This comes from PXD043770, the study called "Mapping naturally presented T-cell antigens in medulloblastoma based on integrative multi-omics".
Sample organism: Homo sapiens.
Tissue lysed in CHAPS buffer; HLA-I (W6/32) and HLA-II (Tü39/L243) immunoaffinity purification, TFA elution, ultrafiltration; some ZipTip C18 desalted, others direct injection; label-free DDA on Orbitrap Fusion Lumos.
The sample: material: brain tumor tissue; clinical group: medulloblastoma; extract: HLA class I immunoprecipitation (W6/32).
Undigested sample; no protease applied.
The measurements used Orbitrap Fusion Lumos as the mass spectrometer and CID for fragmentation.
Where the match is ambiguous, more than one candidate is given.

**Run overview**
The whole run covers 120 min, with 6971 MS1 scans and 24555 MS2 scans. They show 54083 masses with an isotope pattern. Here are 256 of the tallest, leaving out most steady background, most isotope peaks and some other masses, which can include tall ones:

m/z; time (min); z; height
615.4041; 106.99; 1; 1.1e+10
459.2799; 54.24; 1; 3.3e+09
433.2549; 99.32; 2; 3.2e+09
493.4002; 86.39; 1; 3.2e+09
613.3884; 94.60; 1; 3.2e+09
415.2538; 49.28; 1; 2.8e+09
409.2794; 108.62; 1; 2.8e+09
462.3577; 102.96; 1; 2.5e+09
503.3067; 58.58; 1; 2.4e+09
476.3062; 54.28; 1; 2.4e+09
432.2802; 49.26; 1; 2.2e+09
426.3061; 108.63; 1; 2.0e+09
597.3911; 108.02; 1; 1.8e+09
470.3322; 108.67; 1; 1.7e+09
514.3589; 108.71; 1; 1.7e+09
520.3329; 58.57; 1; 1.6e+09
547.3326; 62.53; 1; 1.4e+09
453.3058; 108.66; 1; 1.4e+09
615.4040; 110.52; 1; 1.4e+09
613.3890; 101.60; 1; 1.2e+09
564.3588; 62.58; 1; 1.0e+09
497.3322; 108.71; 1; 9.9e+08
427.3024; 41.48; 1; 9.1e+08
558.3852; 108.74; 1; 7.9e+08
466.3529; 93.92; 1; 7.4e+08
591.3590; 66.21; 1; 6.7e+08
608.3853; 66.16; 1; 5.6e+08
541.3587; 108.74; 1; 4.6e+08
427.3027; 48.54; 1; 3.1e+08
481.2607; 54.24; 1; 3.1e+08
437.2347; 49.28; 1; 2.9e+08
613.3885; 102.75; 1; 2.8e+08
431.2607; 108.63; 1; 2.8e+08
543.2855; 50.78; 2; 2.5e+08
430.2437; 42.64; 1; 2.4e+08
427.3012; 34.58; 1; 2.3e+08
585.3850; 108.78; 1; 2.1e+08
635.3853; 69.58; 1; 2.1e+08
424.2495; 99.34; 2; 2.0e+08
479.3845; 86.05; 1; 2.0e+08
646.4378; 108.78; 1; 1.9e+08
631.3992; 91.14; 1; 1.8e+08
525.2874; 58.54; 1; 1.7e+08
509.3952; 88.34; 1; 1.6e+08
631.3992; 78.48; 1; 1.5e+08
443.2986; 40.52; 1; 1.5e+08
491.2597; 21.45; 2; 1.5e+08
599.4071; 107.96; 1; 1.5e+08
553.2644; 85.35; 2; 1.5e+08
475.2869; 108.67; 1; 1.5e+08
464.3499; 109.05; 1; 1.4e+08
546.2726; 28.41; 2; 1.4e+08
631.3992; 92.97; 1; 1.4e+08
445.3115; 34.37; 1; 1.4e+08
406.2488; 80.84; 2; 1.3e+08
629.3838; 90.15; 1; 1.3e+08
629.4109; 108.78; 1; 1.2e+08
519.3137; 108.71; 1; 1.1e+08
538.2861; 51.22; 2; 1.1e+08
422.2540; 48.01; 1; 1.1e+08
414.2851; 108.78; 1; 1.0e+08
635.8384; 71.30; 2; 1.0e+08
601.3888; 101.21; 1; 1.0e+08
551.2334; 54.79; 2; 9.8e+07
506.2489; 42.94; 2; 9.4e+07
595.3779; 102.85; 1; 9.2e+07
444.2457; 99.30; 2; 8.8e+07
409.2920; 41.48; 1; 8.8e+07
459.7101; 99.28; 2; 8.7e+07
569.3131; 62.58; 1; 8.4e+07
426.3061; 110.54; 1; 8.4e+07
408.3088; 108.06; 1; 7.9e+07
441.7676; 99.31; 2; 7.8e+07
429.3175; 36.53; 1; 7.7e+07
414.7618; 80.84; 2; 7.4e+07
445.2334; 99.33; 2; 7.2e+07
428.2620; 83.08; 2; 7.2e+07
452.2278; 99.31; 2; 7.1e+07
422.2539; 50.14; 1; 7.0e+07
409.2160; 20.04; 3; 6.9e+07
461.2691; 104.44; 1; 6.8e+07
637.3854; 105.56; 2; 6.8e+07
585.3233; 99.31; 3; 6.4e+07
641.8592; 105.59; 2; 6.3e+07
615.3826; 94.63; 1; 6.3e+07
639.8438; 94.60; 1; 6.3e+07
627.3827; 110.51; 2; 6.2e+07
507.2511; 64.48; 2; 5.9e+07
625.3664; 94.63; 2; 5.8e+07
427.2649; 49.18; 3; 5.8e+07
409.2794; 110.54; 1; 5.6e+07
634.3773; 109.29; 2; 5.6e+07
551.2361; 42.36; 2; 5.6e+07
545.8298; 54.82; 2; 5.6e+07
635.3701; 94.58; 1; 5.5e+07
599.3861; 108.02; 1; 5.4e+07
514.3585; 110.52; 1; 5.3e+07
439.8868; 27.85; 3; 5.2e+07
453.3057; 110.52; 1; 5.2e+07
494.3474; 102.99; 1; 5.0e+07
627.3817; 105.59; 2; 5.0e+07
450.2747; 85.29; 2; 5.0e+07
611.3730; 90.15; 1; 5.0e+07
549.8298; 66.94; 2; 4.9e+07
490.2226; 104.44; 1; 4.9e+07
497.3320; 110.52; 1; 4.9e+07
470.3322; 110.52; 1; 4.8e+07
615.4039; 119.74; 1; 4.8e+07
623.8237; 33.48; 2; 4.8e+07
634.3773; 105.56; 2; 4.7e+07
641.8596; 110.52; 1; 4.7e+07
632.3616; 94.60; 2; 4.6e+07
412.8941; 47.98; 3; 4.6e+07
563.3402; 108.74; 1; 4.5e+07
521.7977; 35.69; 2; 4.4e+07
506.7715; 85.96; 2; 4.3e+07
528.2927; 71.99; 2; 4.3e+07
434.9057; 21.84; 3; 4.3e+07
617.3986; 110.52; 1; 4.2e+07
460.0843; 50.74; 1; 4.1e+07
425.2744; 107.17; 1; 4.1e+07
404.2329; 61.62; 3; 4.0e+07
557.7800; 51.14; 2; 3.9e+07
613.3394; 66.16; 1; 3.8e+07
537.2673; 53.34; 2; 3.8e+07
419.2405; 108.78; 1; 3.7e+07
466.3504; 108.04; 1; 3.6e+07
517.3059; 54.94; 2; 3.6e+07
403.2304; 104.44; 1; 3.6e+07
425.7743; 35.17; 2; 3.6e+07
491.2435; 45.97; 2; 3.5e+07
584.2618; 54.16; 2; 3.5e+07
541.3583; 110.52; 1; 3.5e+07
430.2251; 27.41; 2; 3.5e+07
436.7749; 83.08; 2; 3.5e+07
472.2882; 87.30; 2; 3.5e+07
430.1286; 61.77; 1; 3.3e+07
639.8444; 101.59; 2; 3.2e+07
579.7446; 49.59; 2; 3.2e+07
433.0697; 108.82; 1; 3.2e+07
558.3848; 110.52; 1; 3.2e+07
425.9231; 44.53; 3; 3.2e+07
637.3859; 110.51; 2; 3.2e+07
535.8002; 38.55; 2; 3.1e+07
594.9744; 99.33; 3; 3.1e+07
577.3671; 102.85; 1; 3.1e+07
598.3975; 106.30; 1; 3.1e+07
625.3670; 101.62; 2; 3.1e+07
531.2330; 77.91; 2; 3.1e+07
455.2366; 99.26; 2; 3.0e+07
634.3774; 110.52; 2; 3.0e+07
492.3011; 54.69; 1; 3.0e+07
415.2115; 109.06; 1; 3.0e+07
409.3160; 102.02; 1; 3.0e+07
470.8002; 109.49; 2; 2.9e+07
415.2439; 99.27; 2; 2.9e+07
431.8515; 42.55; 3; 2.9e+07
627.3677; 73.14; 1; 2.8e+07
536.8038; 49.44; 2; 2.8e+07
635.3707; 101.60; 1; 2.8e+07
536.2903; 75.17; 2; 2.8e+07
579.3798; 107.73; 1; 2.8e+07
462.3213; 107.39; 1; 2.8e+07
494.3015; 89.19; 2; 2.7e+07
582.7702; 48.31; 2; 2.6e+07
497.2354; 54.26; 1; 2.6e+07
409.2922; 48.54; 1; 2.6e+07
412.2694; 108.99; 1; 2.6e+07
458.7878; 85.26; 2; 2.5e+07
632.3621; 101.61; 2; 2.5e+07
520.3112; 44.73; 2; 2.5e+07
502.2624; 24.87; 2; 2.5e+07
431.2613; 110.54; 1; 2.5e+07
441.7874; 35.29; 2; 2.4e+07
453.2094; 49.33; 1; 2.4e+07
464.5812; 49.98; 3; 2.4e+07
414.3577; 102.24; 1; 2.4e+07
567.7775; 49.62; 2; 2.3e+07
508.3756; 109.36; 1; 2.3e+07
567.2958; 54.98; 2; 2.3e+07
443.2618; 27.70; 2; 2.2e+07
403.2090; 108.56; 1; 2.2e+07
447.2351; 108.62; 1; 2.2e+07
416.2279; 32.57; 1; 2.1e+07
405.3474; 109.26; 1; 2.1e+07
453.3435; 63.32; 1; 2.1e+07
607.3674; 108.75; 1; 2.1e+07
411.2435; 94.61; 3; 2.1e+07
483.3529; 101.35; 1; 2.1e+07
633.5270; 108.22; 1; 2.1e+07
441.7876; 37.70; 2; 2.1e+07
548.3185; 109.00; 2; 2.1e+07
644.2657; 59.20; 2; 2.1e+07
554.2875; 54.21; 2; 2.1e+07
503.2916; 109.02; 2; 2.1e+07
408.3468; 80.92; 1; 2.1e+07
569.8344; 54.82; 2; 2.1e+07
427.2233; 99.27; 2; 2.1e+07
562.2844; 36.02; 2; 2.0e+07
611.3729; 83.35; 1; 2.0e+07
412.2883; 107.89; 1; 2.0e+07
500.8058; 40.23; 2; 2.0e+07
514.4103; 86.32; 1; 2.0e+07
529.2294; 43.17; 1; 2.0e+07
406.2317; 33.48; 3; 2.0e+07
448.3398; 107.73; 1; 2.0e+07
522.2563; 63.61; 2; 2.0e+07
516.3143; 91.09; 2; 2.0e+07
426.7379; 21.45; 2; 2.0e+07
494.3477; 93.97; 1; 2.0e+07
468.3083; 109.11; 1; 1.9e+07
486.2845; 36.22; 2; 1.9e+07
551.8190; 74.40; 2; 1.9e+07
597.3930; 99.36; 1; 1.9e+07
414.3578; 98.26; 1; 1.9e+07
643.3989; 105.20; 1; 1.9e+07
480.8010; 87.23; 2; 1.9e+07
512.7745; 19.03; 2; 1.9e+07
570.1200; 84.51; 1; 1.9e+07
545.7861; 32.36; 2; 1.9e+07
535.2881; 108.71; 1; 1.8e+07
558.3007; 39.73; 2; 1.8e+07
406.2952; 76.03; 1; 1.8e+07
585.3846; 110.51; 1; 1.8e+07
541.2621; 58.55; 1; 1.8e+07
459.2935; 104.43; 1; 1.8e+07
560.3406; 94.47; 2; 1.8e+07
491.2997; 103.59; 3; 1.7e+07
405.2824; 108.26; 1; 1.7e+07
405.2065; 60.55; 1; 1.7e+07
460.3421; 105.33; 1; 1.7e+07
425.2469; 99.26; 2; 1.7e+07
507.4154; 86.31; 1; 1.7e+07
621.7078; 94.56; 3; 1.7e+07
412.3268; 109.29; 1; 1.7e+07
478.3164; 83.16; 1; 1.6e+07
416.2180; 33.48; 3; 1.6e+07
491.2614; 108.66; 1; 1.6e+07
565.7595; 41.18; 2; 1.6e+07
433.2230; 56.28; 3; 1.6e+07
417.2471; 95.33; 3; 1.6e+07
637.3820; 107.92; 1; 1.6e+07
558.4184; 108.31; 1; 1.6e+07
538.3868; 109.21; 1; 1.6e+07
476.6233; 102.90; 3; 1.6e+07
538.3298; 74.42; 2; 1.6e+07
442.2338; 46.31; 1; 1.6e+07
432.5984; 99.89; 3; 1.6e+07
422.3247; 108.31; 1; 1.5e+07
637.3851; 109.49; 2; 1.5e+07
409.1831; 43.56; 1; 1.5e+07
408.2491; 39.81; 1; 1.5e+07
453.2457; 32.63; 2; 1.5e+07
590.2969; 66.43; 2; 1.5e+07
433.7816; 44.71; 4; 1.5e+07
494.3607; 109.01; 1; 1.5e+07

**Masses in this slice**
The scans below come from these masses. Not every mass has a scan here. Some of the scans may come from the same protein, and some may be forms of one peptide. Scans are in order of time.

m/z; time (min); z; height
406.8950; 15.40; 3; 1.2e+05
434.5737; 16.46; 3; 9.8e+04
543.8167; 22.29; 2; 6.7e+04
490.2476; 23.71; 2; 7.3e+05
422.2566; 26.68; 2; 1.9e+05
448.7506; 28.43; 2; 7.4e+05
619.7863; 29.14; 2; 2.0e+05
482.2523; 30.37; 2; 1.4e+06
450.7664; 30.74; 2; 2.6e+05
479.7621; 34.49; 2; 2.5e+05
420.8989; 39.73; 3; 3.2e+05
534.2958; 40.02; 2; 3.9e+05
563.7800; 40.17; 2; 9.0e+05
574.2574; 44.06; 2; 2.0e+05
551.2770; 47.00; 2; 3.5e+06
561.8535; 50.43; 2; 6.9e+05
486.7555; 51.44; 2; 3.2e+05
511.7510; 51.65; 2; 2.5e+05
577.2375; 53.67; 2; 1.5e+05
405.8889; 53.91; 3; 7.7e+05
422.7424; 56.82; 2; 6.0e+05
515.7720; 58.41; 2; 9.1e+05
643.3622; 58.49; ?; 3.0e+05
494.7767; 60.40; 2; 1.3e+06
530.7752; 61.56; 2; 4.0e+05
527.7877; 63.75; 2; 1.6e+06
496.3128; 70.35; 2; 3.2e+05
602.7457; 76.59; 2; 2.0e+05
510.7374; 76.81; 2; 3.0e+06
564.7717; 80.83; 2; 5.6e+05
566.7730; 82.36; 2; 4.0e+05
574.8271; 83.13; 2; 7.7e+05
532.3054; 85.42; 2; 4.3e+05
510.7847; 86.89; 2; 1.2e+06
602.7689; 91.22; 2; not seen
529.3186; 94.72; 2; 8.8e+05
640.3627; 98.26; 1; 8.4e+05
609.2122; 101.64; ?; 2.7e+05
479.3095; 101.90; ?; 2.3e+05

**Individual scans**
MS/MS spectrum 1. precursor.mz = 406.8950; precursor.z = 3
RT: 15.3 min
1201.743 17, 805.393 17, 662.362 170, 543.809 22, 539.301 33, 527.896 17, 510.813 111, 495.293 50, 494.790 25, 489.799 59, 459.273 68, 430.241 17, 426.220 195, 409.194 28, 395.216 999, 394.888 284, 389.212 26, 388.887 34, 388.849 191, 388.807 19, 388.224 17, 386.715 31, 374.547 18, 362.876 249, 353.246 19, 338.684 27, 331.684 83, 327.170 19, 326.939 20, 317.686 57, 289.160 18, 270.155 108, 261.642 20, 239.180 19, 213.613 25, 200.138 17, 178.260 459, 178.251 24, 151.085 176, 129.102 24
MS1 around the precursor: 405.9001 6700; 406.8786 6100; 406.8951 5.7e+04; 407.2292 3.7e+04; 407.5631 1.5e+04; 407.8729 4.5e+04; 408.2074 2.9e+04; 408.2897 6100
Candidate: ETAKIHIHRN (firm, 99%)
Peaks accounted for:
  289.160 y2
  426.220 y3
  213.613 y3²⁺
  539.301 y4
  270.155 y4²⁺
  338.684 y5²⁺
  459.273 y7²⁺
  494.790 y8²⁺
  543.809 b9²⁺
  409.194 y3-NH3
  261.642 y4-NH3²⁺
  386.715 y6-NH3²⁺
  662.362 b6-H2O
  331.684 b6-H2O²⁺
  388.224 b7-H2O²⁺

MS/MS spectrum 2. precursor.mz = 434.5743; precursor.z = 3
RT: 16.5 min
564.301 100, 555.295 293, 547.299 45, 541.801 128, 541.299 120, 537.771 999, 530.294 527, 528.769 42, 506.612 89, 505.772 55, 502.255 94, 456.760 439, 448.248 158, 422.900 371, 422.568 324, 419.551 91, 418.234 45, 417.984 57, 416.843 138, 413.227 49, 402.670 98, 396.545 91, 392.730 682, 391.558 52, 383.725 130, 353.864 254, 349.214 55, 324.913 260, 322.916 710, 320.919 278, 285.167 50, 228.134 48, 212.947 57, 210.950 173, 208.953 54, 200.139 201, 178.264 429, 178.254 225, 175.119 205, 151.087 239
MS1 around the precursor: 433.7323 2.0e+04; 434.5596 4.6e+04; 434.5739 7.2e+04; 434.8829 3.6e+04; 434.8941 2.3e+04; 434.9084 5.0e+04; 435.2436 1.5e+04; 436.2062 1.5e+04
Candidate: ELFQSKTRHR (firm, 98%)
Peaks accounted for:
  175.119 y1
  285.167 y4²⁺
  349.214 y5²⁺
  392.730 y6²⁺
  456.760 y7²⁺
  530.294 y8²⁺
  353.864 y8³⁺
  391.558 y9³⁺
  564.301 b9²⁺
  383.725 y6-H2O²⁺
  448.248 y7-NH3²⁺
  555.295 b9-H2O²⁺

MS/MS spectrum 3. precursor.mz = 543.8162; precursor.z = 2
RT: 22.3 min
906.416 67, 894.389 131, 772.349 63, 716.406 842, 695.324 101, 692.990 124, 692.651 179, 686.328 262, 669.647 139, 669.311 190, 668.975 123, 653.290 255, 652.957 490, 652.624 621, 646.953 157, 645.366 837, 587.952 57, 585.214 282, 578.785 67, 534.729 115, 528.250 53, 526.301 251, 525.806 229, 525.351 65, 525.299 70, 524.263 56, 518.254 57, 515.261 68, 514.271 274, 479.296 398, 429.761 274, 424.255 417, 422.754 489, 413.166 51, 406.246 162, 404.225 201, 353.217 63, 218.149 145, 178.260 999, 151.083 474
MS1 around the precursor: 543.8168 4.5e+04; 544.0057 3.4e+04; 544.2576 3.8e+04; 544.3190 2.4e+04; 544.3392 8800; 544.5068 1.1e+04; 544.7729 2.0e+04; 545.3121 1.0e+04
Candidate: EIKALQQTR (firm, 99%)
Peaks accounted for:
  404.225 y3
  645.366 y5
  716.406 y6
  422.754 y7²⁺
  479.296 y8²⁺
  514.271 y4-H2O
  515.261 y4-NH3
  353.217 b3-H2O
  424.255 b4-H2O

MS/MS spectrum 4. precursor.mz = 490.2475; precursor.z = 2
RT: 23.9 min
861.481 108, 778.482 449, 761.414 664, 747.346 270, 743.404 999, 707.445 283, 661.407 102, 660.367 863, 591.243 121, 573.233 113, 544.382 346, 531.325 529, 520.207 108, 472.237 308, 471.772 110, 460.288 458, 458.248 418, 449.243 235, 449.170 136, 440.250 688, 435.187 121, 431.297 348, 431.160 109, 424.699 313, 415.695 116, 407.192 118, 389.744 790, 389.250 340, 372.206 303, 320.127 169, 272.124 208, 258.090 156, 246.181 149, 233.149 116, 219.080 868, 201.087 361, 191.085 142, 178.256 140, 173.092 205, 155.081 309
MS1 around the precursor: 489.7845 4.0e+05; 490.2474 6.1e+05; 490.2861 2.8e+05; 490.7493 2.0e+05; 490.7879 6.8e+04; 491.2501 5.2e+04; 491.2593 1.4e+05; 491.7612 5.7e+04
Candidate: M[Oxidation]ATEAARTL (firm, 99%)
Peaks accounted for:
  233.149 y2
  389.250 y3
  460.288 y4
  531.325 y5
  660.367 y6
  761.414 y7
  219.080 b2
  320.127 b3
  449.170 b4
  520.207 b5
  591.243 b6
  747.346 b7
  424.699 b8²⁺
  743.404 y7-H2O
  372.206 y7-H2O²⁺
  155.081 b2-CH4SO
  431.160 b4-H2O
  573.233 b6-H2O
  415.695 b8-H2O²⁺
  191.085 a2
  458.248 parent-CH4SO²⁺
  173.092 internal-AT
Looks chimeric with: AEAYLGKKV [z=2] - b2 201.087, y2 246.181, b3 272.124, y4 431.297, b4 435.187, y5 544.382, y6 707.445, y7 778.482, b8 861.481

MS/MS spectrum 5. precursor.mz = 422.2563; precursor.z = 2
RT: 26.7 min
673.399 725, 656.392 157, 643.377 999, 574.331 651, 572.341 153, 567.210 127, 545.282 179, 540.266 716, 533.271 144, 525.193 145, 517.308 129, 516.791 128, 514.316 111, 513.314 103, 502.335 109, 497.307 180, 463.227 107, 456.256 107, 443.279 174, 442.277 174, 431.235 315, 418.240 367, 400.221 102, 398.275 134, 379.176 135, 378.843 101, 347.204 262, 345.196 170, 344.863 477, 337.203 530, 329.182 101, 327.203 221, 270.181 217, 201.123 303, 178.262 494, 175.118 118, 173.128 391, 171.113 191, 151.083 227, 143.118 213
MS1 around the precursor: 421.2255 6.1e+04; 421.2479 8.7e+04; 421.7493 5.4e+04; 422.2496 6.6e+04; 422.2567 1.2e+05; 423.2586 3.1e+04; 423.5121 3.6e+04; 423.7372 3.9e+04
Candidate: AVVGVATAR (firm, 99%)
Peaks accounted for:
  175.118 y1
  347.204 y3
  418.240 y4
  517.308 y5
  574.331 y6
  673.399 y7
  337.203 y7²⁺
  171.113 b2
  270.181 b3
  327.203 b4
  497.307 b6
  143.118 a2
  329.182 internal-GVAT

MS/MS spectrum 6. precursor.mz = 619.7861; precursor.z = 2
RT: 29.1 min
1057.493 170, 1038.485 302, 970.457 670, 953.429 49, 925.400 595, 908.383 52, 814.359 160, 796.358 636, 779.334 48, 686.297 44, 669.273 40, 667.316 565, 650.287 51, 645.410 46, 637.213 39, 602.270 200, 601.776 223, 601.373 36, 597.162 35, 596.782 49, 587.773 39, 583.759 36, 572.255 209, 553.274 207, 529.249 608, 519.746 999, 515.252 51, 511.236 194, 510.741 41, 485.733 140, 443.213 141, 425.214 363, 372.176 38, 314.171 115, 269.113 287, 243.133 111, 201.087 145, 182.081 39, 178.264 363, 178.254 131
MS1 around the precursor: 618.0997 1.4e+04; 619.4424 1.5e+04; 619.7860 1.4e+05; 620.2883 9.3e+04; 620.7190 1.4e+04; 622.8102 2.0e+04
Candidate: AELEENQRSY (firm, 99%)
Peaks accounted for:
  182.081 y1
  269.113 y2
  425.214 y3
  553.274 y4
  667.316 y5
  796.358 y6
  925.400 y7
  1038.485 y8
  519.746 y8²⁺
  201.087 b2
  314.171 b3
  443.213 b4
  572.255 b5
  686.297 b6
  814.359 b7
  970.457 b8
  485.733 b8²⁺
  1057.493 b9
  529.249 b9²⁺
  650.287 y5-NH3
  779.334 y6-NH3
  908.383 y7-NH3
  510.741 y8-H2O²⁺
  511.236 y8-NH3²⁺
  669.273 b6-NH3
  953.429 b8-NH3
  243.133 internal-EL
  372.176 internal-ELE

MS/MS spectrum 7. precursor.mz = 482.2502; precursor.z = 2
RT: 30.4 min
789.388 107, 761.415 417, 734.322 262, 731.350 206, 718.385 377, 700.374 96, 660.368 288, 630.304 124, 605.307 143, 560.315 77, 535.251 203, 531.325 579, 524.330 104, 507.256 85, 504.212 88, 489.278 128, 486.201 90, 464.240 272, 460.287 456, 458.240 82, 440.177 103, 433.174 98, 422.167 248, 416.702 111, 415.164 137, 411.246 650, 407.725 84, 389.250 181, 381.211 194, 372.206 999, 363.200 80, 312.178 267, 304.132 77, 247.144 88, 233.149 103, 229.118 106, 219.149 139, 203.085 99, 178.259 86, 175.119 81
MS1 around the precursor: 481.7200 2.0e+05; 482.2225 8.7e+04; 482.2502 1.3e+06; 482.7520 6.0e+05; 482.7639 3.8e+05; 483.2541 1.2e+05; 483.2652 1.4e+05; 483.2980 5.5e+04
Against scan 4, this peptide measures about 15.99 Da lighter. Shared peaks include that scan's y2, y3, y4, y5, y6 and y7. Moved by the same mass: that scan's b2 to 203.085, b3 to 304.132, b4 to 433.174, b5 to 504.212, b7 to 731.350.
Candidate: MATEAARTL (firm, 99%)
Peaks accounted for:
  233.149 y2
  389.250 y3
  460.287 y4
  531.325 y5
  660.368 y6
  761.415 y7
  381.211 y7²⁺
  203.085 b2
  304.132 b3
  433.174 b4
  504.212 b5
  731.350 b7
  416.702 b8²⁺
  372.206 y7-H2O²⁺
  407.725 y8-H2O²⁺
  415.164 b4-H2O
  486.201 b5-H2O

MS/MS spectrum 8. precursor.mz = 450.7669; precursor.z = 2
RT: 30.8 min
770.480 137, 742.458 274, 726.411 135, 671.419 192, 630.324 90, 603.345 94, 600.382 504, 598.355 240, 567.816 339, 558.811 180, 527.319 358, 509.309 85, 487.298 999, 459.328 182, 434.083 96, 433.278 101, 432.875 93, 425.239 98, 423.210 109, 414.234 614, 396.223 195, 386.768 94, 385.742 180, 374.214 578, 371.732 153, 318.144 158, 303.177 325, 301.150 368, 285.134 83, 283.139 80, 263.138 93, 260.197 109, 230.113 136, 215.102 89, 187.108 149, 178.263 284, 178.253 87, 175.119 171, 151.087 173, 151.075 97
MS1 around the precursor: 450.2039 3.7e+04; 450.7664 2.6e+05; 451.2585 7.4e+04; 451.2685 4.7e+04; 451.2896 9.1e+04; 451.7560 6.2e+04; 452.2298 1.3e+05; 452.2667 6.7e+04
Candidate: unidentified

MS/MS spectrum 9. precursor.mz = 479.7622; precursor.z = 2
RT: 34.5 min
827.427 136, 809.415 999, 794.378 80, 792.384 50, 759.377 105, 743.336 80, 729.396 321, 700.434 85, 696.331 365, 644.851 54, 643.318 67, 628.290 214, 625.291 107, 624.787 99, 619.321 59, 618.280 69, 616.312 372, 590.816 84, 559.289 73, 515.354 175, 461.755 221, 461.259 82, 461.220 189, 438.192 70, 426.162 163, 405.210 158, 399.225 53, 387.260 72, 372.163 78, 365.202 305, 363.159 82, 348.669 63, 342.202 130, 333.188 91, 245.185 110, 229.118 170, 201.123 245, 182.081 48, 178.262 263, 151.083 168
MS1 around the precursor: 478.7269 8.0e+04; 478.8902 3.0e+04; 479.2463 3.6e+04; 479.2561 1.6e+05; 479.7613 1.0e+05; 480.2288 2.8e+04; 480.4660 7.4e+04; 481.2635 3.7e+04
Candidate: EENAKAALL (firm, 99%)
Peaks accounted for:
  245.185 y2
  387.260 y4
  515.354 y5
  700.434 y7
  827.427 b8
  426.162 b4-H2O
  625.291 b6-H2O
  696.331 b7-H2O
  348.669 b7-H2O²⁺
  809.415 b8-H2O
  405.210 b8-H2O²⁺

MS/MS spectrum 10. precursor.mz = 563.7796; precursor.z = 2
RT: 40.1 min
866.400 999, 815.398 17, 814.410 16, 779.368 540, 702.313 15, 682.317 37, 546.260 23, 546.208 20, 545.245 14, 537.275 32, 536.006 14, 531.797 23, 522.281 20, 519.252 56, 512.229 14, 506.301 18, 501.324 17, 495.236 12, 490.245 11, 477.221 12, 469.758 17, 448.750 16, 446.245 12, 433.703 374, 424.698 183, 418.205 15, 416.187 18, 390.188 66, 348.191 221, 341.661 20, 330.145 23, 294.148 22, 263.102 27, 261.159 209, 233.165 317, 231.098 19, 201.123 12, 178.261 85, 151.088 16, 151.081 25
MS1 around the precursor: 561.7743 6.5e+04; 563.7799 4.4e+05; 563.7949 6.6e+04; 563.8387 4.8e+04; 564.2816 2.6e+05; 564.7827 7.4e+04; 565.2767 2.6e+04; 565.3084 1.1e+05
Candidate: FISPYTQDR (firm, 99%)
Peaks accounted for:
  418.205 y3
  519.252 y4
  682.317 y5
  341.661 y5²⁺
  779.368 y6
  390.188 y6²⁺
  866.400 y7
  433.703 y7²⁺
  490.245 y8²⁺
  261.159 b2
  348.191 b3
  424.698 y7-H2O²⁺
  233.165 a2
  201.123 internal-IS

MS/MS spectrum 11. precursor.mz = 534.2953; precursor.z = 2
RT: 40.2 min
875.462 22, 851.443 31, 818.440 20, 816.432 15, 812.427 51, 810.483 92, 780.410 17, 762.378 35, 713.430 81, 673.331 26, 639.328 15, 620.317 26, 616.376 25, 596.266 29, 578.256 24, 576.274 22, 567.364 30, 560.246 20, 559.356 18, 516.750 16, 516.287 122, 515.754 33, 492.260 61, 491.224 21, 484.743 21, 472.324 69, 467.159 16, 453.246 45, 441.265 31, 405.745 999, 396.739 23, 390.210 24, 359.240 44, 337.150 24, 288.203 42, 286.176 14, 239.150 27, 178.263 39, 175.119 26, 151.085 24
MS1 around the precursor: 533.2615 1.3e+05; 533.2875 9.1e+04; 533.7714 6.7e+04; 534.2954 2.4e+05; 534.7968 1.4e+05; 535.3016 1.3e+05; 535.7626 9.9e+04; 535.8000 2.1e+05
Candidate: EGAPPGSLALR (firm, 99%)
Peaks accounted for:
  175.119 y1
  288.203 y2
  359.240 y3
  472.324 y4
  559.356 y5
  616.376 y6
  713.430 y7
  810.483 y8
  405.745 y8²⁺
  441.265 y9²⁺
  596.266 b7
  396.739 y8-H2O²⁺
  337.150 b4-H2O
  491.224 b6-H2O
  578.256 b7-H2O
  762.378 b9-H2O
  875.462 b10-H2O

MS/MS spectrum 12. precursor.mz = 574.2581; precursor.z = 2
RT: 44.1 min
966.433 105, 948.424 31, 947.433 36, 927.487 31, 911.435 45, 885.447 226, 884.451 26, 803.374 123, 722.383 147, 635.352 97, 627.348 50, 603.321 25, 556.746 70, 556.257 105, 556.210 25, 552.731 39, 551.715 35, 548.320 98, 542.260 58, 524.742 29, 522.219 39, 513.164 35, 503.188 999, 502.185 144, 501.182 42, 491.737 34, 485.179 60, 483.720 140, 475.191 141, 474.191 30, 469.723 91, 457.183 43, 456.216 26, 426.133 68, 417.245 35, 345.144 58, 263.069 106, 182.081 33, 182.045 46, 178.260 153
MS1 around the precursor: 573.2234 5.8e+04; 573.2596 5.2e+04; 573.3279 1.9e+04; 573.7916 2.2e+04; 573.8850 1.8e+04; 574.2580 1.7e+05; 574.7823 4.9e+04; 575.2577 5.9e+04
Candidate: DM[Oxidation]YSSPYLR (firm, 99%)
Peaks accounted for:
  548.320 y4
  635.352 y5
  722.383 y6
  885.447 y7
  263.069 b2
  426.133 b3
  513.164 b4
  542.260 parent-CH4SO²⁺

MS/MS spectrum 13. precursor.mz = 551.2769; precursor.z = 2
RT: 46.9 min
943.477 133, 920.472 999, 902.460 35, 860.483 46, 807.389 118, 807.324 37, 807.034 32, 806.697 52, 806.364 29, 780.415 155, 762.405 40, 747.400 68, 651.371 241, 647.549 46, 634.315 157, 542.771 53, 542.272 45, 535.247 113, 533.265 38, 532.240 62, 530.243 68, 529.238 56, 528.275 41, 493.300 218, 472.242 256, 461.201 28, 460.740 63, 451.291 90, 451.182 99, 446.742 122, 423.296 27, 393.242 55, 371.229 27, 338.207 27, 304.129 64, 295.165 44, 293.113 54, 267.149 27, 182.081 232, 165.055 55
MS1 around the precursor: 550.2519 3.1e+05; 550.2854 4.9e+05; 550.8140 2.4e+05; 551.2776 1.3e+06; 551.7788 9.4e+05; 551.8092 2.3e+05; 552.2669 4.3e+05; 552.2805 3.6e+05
Candidate: ASYEVKELY (firm, 99%)
Peaks accounted for:
  182.081 y1
  295.165 y2
  651.371 y5
  780.415 y6
  943.477 y7
  472.242 y7²⁺
  451.182 b4
  807.389 b7
  920.472 b8
  460.740 b8²⁺
  762.405 y6-H2O
  304.129 b3-H2O
  532.240 b5-H2O
  902.460 b8-H2O
  542.272 parent-H2O²⁺
  293.113 internal-YE
  371.229 internal-KEL
  542.771 parent-H2O²⁺ iso1

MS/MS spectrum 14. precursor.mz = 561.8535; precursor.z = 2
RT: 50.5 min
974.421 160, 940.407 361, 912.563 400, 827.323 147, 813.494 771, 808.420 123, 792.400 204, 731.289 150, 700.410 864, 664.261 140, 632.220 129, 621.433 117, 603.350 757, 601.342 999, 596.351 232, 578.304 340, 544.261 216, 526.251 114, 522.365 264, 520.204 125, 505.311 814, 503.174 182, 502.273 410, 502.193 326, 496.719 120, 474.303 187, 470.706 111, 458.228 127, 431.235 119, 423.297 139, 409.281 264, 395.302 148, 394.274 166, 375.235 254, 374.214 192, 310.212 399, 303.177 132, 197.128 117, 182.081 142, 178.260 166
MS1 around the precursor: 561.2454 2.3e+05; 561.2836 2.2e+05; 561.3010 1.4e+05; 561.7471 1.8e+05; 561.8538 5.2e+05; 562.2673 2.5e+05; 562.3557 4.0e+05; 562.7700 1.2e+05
Candidate: IPVLVVQAQR (firm, 99%)
Peaks accounted for:
  303.177 y2
  374.214 y3
  502.273 y4
  601.342 y5
  700.410 y6
  813.494 y7
  912.563 y8
  505.311 y9²⁺
  310.212 b3
  423.297 b4
  522.365 b5
  621.433 b6
  395.302 a4
  197.128 internal-PV
  409.281 internal-PVLV

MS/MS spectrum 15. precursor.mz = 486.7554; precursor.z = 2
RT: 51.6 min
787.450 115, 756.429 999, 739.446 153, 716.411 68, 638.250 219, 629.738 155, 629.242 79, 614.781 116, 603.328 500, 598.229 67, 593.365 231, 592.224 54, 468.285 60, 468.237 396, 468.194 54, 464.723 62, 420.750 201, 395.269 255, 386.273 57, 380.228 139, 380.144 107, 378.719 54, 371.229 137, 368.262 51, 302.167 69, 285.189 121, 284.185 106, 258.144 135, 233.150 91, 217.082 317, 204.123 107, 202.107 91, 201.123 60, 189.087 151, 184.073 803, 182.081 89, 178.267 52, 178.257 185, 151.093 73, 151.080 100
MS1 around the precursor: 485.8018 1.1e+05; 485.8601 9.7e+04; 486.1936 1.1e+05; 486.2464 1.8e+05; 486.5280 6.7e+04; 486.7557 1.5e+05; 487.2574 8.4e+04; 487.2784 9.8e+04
Candidate: SEYLKLGY (good, 90%)
Peaks accounted for:
  182.081 y1
  593.365 y5
  756.429 y6
  378.719 y6²⁺
  217.082 b2
  380.144 b3
  189.087 a2

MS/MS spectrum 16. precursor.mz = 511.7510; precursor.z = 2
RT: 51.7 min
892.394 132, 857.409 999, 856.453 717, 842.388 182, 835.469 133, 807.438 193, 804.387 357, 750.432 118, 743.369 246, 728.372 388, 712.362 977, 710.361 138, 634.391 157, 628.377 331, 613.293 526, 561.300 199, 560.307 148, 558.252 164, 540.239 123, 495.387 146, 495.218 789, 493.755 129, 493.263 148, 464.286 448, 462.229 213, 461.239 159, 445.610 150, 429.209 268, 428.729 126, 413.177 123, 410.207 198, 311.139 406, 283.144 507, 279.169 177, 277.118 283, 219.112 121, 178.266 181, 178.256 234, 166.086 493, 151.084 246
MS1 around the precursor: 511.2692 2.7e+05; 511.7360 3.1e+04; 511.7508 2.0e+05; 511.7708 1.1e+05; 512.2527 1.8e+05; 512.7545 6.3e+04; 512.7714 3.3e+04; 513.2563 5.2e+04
Candidate: FAATHSLEF (good, 90%)
Peaks accounted for:
  166.086 y1
  804.387 y7
  219.112 b2
  728.372 b7
  857.409 b8
  429.209 b8²⁺
  277.118 y2-H2O
  710.361 b7-H2O
Looks chimeric with: GENSGIGKLF [z=2] - y2 279.169, y4 464.286, b6 558.252, y6 634.391, b8 743.369, y8 835.469, b9 856.453

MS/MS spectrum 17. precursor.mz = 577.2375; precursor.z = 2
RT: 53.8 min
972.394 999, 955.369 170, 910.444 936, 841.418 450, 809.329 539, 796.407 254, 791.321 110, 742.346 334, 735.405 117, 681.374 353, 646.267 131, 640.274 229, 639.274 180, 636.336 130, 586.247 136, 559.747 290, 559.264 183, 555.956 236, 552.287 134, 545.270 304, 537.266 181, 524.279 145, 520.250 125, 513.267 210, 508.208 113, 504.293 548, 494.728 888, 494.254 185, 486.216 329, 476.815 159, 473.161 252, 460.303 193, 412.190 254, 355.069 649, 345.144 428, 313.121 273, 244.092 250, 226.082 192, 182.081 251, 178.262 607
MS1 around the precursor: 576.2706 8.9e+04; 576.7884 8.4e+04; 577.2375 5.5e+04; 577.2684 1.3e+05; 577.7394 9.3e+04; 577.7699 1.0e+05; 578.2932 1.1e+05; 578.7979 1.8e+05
Candidate: NVTDDTYYY (good, 90%)
Peaks accounted for:
  182.081 y1
  345.144 y2
  508.208 y3
  646.267 b6
  809.329 b7
  972.394 b8
  791.321 b7-H2O
  955.369 b8-NH3

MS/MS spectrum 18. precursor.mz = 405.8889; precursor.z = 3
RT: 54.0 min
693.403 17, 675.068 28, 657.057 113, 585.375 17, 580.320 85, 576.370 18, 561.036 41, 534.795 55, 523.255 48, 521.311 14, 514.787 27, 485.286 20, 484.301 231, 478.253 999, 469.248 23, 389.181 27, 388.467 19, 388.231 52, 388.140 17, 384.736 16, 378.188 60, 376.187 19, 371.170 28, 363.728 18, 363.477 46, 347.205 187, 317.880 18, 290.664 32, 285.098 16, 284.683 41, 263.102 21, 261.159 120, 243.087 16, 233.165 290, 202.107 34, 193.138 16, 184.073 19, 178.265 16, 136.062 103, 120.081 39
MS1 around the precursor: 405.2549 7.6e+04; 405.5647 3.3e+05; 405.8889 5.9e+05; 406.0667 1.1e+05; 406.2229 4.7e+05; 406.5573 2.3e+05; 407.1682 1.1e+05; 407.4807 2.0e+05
Candidate: FIFDLPAHQK (good, 90%)
Peaks accounted for:
  580.320 y5
  290.664 y5²⁺
  693.403 y6
  347.205 y6²⁺
  478.253 y8²⁺
  534.795 y9²⁺
  261.159 b2
  523.255 b4
  469.248 y8-H2O²⁺
  233.165 a2
  263.102 internal-FD
  376.187 internal-IFD
  120.081 immonium F

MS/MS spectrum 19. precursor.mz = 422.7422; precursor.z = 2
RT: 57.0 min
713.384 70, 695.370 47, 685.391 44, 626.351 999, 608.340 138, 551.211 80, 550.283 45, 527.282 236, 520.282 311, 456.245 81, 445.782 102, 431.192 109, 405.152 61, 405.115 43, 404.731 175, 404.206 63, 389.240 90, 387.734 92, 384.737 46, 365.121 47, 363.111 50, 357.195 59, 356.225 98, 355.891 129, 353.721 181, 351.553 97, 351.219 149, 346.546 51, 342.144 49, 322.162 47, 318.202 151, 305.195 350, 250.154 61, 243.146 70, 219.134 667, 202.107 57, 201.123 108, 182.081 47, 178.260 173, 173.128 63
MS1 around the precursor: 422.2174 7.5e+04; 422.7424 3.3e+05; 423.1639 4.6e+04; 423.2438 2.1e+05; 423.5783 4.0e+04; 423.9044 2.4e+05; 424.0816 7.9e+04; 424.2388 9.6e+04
Candidate: TASPVAVSL (tentative, 45%); or EKTPAVSI (speculative, 30%); or ILNDAVSI (speculative, 20%)
Another sequence also explains some of the peaks.
Peaks accounted for (top candidate):
  219.134 y2
  318.202 y3
  389.240 y4
  456.245 b5
  527.282 b6
  626.351 b7
  713.384 b8
  201.123 y2-H2O
  608.340 b7-H2O
  695.370 b8-H2O
  685.391 a8

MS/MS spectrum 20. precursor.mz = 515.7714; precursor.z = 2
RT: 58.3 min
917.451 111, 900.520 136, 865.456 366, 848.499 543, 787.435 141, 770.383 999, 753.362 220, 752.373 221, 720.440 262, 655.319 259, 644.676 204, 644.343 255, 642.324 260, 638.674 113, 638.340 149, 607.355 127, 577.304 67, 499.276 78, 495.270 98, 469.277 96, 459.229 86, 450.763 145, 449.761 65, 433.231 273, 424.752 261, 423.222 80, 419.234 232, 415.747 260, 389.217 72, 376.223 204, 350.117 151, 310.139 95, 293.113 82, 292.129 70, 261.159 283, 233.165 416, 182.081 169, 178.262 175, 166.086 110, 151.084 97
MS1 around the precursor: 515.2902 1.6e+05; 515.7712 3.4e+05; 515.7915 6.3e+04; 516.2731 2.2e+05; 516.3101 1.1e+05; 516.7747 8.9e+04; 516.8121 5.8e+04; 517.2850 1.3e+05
Candidate: LFQEHPIF (firm, 99%)
Peaks accounted for:
  166.086 y1
  376.223 y3
  642.324 y5
  770.383 y6
  917.451 y7
  459.229 y7²⁺
  261.159 b2
  389.217 b3
  655.319 b5
  752.373 b6
  865.456 b7
  433.231 b7²⁺
  495.270 y4-H2O
  753.362 y6-NH3
  233.165 a2
Looks chimeric with: TALHLALQY [z=2] - y1 182.081, y2 310.139, y3 423.222, b6 607.355, b7 720.440, b8 848.499

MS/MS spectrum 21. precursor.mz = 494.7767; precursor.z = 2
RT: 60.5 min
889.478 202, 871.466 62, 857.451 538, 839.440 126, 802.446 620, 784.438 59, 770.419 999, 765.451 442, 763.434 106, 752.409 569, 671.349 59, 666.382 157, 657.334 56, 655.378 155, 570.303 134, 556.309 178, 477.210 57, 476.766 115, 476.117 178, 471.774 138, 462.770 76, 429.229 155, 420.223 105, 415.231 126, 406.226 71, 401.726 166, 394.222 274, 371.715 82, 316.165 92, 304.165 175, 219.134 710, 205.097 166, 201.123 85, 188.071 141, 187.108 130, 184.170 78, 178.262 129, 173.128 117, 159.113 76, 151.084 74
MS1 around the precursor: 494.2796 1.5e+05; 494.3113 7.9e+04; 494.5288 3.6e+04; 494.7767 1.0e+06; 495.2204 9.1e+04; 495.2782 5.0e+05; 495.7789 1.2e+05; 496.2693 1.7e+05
Candidate: SVVFHSTVI (fair, 80%); or SVFVHSTVI (speculative, 5%)
The peaks leave doubt about the order of one residue pair.
Peaks accounted for (top candidate):
  556.309 y5
  802.446 y7
  401.726 y7²⁺
  187.108 b2
  570.303 b5
  657.334 b6
  857.451 b8
  429.229 b8²⁺
  784.438 y7-H2O
  415.231 b4-H2O
  839.440 b8-H2O
  420.223 b8-H2O²⁺
  159.113 a2

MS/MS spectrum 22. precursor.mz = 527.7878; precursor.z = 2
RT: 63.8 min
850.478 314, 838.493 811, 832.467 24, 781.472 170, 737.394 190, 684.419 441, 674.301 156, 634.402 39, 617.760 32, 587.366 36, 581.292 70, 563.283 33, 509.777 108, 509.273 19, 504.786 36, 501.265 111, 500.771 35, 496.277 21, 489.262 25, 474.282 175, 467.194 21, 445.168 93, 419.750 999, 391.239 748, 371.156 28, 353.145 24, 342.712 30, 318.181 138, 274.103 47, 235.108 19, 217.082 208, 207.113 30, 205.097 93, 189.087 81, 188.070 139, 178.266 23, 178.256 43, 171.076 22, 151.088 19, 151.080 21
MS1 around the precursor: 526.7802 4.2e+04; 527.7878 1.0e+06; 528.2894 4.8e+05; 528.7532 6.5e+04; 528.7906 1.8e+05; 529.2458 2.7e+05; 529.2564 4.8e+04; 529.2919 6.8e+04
Candidate: SEGPPLRLW (firm, 99%)
Peaks accounted for:
  205.097 y1
  318.181 y2
  474.282 y3
  587.366 y4
  684.419 y5
  342.712 y5²⁺
  781.472 y6
  391.239 y6²⁺
  838.493 y7
  419.750 y7²⁺
  217.082 b2
  274.103 b3
  371.156 b4
  581.292 b6
  737.394 b7
  850.478 b8
  353.145 b4-H2O
  563.283 b6-H2O
  832.467 b8-H2O
  189.087 a2

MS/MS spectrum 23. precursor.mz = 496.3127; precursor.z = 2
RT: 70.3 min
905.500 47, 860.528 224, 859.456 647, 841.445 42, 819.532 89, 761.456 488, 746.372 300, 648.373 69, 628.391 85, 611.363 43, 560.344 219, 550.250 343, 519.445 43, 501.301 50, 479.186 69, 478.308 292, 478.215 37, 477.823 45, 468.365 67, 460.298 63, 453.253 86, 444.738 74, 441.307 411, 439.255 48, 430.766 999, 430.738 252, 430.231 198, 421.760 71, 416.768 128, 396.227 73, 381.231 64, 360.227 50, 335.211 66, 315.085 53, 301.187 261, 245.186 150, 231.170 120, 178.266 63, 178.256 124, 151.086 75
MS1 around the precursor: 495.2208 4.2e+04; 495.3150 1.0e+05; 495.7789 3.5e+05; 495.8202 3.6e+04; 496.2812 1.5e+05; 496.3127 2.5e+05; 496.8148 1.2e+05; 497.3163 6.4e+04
Candidate: TAKSLFLVL (firm, 99%)
Peaks accounted for:
  231.170 y2
  819.532 y7
  301.187 b3
  501.301 b5
  648.373 b6
  761.456 b7
  381.231 b7²⁺
  860.528 b8
  430.766 b8²⁺
  421.760 b8-H2O²⁺
  360.227 internal-FLV
Looks chimeric with: VASEYPVIL [z=2] - y2 245.186, y4 441.307, b5 550.250, b7 746.372, b8 859.456

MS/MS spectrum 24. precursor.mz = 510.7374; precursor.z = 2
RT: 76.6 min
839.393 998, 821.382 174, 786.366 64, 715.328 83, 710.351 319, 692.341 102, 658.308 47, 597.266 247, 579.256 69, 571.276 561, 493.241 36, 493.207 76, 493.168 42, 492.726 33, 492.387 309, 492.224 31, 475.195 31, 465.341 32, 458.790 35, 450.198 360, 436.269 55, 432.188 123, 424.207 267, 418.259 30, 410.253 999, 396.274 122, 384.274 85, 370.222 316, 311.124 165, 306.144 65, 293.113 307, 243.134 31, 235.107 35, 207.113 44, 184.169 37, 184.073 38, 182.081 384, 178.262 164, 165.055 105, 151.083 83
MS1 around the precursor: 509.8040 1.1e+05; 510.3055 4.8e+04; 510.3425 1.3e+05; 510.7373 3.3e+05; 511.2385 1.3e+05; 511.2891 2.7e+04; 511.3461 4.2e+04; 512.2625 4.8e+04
Candidate: SFAGSFLEY (firm, 99%)
Peaks accounted for:
  182.081 y1
  311.124 y2
  424.207 y3
  571.276 y4
  658.308 y5
  715.328 y6
  786.366 y7
  235.107 b2
  306.144 b3
  450.198 b5
  597.266 b6
  710.351 b7
  839.393 b8
  293.113 y2-H2O
  432.188 b5-H2O
  579.256 b6-H2O
  692.341 b7-H2O
  821.382 b8-H2O
  207.113 a2
  243.134 internal-LE

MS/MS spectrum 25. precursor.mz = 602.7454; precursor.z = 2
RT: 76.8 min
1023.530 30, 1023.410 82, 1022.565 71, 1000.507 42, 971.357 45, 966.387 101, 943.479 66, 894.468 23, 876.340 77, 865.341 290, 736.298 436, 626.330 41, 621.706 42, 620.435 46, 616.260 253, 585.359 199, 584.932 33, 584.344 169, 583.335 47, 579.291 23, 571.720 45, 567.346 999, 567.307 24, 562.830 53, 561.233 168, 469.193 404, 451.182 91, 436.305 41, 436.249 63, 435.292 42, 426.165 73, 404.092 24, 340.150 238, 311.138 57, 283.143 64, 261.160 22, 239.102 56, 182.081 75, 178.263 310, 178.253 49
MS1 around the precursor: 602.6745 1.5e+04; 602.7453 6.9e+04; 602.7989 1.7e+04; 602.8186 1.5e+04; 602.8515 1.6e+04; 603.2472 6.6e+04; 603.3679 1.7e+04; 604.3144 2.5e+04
Candidate: FYDYFETGY (firm, 99%)
Peaks accounted for:
  182.081 y1
  239.102 y2
  340.150 y3
  469.193 y4
  616.260 y5
  311.138 b2
  426.165 b3
  736.298 b5
  865.341 b6
  966.387 b7
  1023.410 b8
  451.182 y4-H2O
  876.340 y7-H2O
  283.143 a2

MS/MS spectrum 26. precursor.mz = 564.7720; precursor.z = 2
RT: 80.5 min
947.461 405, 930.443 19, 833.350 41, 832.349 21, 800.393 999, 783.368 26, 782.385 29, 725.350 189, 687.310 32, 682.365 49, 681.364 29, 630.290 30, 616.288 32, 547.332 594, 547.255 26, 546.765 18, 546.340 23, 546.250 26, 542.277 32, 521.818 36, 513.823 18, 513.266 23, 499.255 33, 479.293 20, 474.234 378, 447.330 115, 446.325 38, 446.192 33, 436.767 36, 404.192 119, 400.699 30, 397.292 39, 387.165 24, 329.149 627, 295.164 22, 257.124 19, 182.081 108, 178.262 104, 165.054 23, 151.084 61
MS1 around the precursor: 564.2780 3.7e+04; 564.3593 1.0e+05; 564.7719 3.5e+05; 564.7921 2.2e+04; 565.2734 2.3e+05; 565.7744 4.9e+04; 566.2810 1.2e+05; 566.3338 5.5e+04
Candidate: QQFPEGLFY (firm, 99%)
Peaks accounted for:
  182.081 y1
  329.149 y2
  499.255 y4
  725.350 y6
  257.124 b2
  404.192 b3
  630.290 b5
  687.310 b6
  800.393 b7
  947.461 b8
  387.165 b3-NH3
  782.385 b7-H2O
  783.368 b7-NH3
  930.443 b8-NH3

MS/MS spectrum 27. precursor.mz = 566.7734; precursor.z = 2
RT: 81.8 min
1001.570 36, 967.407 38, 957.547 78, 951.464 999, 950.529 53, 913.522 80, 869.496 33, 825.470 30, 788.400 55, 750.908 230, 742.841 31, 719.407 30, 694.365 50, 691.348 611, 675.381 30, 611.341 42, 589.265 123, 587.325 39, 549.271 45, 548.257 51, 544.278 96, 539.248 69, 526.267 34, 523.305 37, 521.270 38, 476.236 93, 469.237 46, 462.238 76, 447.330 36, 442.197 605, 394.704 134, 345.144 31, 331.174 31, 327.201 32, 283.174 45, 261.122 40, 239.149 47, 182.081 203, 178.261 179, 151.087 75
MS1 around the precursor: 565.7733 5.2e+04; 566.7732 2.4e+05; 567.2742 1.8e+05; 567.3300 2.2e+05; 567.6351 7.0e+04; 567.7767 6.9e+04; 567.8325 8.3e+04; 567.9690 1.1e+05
Candidate: M[Oxidation]PLSVFPYY (firm, 99%)
Peaks accounted for:
  182.081 y1
  345.144 y2
  442.197 y3
  589.265 y4
  544.278 b5
  691.348 b6
  788.400 b7
  951.464 b8
  526.267 b5-H2O
  261.122 internal-PY

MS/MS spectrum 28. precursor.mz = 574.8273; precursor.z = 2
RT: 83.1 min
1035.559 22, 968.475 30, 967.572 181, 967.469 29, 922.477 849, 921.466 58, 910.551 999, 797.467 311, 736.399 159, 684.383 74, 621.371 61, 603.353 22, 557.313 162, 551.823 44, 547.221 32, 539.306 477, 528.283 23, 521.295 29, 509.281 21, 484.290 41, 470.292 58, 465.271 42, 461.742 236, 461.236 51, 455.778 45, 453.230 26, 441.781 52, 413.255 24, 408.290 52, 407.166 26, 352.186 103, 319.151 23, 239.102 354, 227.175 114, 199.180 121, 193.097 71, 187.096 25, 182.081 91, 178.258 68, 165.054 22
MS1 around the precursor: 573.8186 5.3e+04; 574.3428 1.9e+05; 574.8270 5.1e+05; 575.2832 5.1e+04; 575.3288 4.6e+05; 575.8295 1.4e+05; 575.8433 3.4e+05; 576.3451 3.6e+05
Candidate: LLWDRILGY (firm, 99%)
Peaks accounted for:
  182.081 y1
  239.102 y2
  352.186 y3
  465.271 y4
  621.371 y5
  736.399 y6
  922.477 y7
  461.742 y7²⁺
  1035.559 y8
  227.175 b2
  413.255 b3
  528.283 b4
  684.383 b5
  797.467 b6
  910.551 b7
  455.778 b7²⁺
  967.572 b8
  484.290 b8²⁺
  453.230 y7-NH3²⁺
  509.281 y8-H2O²⁺
  199.180 a2

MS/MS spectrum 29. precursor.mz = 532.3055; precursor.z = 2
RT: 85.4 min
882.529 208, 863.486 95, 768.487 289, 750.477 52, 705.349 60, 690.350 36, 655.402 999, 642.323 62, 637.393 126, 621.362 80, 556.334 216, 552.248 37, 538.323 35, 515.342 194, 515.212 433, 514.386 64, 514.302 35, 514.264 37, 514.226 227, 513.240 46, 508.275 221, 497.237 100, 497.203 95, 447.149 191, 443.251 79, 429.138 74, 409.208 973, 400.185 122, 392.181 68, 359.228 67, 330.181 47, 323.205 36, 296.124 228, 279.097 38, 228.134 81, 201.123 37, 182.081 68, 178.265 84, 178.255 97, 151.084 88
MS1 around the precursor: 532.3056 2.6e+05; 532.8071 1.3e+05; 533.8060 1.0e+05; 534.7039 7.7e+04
Candidate: TVLELVINY (firm, 99%)
Peaks accounted for:
  182.081 y1
  296.124 y2
  409.208 y3
  508.275 y4
  621.362 y5
  863.486 y7
  201.123 b2
  443.251 b4
  556.334 b5
  655.402 b6
  768.487 b7
  882.529 b8
  279.097 y2-NH3
  392.181 y3-NH3
  538.323 b5-H2O
  637.393 b6-H2O
  750.477 b7-H2O
  228.134 internal-IN

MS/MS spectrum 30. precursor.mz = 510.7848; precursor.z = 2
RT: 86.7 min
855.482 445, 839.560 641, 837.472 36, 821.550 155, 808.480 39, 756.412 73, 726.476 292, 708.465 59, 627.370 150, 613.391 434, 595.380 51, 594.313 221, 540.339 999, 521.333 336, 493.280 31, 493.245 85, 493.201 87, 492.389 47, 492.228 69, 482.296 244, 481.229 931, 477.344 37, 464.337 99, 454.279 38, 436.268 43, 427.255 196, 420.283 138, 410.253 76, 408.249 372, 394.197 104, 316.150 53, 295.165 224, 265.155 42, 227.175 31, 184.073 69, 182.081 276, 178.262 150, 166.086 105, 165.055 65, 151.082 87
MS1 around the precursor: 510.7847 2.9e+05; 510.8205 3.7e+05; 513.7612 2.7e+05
Candidate: AELIISEVF (firm, 99%)
Peaks accounted for:
  166.086 y1
  265.155 y2
  394.197 y3
  481.229 y4
  594.313 y5
  427.255 b4
  540.339 b5
  627.370 b6
  756.412 b7
  855.482 b8
  837.472 b8-H2O
  227.175 internal-LI
  316.150 internal-SEV
Looks chimeric with: IVTSVLLLY [z=2] - y1 182.081, y2 295.165, y3 408.249, y4 521.333, b6 613.391, b7 726.476, y7 808.480, b8 839.560

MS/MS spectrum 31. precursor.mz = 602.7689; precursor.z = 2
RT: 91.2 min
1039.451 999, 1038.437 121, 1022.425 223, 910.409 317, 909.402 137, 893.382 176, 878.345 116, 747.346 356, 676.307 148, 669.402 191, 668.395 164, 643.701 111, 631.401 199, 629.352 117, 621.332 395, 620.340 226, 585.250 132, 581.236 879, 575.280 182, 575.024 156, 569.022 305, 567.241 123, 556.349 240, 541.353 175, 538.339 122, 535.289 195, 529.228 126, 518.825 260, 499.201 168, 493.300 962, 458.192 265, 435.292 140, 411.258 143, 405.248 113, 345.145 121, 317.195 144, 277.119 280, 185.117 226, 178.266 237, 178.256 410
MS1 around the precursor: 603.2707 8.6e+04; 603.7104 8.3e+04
Candidate: LFWDNAYEF (firm, 99%)
Peaks accounted for:
  458.192 y3
  529.228 y4
  676.307 b5
  747.346 b6
  910.409 b7
  1039.451 b8
  277.119 y2-H2O
  893.382 b7-NH3
  1022.425 b8-NH3

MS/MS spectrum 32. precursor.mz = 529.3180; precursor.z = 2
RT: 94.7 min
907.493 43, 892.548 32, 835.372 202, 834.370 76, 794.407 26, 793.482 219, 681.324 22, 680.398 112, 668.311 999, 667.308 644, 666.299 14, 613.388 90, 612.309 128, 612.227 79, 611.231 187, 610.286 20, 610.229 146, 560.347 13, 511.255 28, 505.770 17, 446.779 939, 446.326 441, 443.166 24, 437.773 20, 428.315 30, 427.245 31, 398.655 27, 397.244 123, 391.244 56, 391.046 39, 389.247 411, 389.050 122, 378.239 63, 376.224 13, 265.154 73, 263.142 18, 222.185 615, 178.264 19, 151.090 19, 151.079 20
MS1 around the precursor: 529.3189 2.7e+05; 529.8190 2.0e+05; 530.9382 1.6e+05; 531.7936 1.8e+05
Candidate: QEVPIIIVF (fair, 75%); or ILNLPEIVF (speculative, 5%)
Another sequence also explains some of the peaks.
Peaks accounted for (top candidate):
  265.154 y2
  378.239 y3
  680.398 b6
  793.482 b7
  892.548 b8

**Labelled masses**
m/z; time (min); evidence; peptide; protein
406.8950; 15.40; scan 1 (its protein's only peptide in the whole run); ETAKIHIHRN; ITGB8 (rests on one peptide)
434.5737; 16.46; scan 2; ELFQSKTRHR; CDC42BPA
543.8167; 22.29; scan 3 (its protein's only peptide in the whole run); EIKALQQTR; ATOH8 (rests on one peptide)
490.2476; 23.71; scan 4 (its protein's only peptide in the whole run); M[Oxidation]ATEAARTL; LAMC3 (rests on one peptide)
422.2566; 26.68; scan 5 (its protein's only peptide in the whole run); AVVGVATAR; SPSB4 (rests on one peptide)
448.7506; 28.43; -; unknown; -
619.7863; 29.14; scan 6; AELEENQRSY; ATRX
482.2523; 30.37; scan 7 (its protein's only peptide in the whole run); MATEAARTL; LAMC3 (rests on one peptide)
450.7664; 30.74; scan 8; unknown; -
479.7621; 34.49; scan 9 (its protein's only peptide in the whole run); EENAKAALL; PNMA1 (rests on one peptide)
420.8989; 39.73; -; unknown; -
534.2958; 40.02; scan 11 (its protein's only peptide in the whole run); EGAPPGSLALR; GINM1 (rests on one peptide)
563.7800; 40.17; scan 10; FISPYTQDR; PAPSS1
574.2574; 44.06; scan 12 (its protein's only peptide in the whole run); DM[Oxidation]YSSPYLR; TCAF1 (rests on one peptide)
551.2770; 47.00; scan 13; ASYEVKELY; PAPSS1
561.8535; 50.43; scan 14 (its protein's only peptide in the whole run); IPVLVVQAQR; IFITM2 (rests on one peptide)
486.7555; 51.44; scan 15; SEYLKLGY; EIF3D
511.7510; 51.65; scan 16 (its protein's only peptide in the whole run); FAATHSLEF; MAN2A2 (rests on one peptide)
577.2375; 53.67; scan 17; NVTDDTYYY; DNAJC18
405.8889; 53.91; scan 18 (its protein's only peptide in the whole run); FIFDLPAHQK; GBP5 (rests on one peptide)
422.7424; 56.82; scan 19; TASPVAVSL (only a guess); PCM1, if the peptide is right
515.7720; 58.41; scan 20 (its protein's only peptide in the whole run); LFQEHPIF; SDS (rests on one peptide)
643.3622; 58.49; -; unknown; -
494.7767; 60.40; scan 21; SVVFHSTVI (uncertain); AEBP2, if the peptide is right
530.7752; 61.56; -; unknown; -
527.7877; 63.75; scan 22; SEGPPLRLW; DLC1
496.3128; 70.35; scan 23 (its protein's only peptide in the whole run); TAKSLFLVL; ADORA3 (rests on one peptide)
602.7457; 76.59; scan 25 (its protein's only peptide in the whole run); FYDYFETGY; SERTAD4 (rests on one peptide)
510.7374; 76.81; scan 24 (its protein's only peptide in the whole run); SFAGSFLEY; PWWP3A (rests on one peptide)
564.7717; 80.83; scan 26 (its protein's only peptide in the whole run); QQFPEGLFY; LIMS1 (or a close relative) (rests on one peptide)
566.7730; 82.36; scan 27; M[Oxidation]PLSVFPYY; PARP14
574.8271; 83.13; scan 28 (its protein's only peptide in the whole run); LLWDRILGY; TBC1D19 (rests on one peptide)
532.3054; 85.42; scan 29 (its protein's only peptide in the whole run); TVLELVINY; OAS1 (rests on one peptide)
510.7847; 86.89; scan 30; AELIISEVF; PARP14
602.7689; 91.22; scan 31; LFWDNAYEF; PRMT2
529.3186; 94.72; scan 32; QEVPIIIVF (uncertain); POLR2B, if the peptide is right
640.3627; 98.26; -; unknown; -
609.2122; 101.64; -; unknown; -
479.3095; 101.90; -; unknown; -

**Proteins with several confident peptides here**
- Scans 10 and 13: 2 peptides of Bifunctional 3'-phosphoadenosine 5'-phosphosulfate synthase 1 (PAPSS1, O43252). These scans cover residues 131-139 and 230-238 of its 624 residues.
- Scans 27 and 30: 2 peptides of Protein mono-ADP-ribosyltransferase PARP14 (PARP14, Q460N5). These scans cover residues 293-301 and 1145-1153 of its 1801 residues.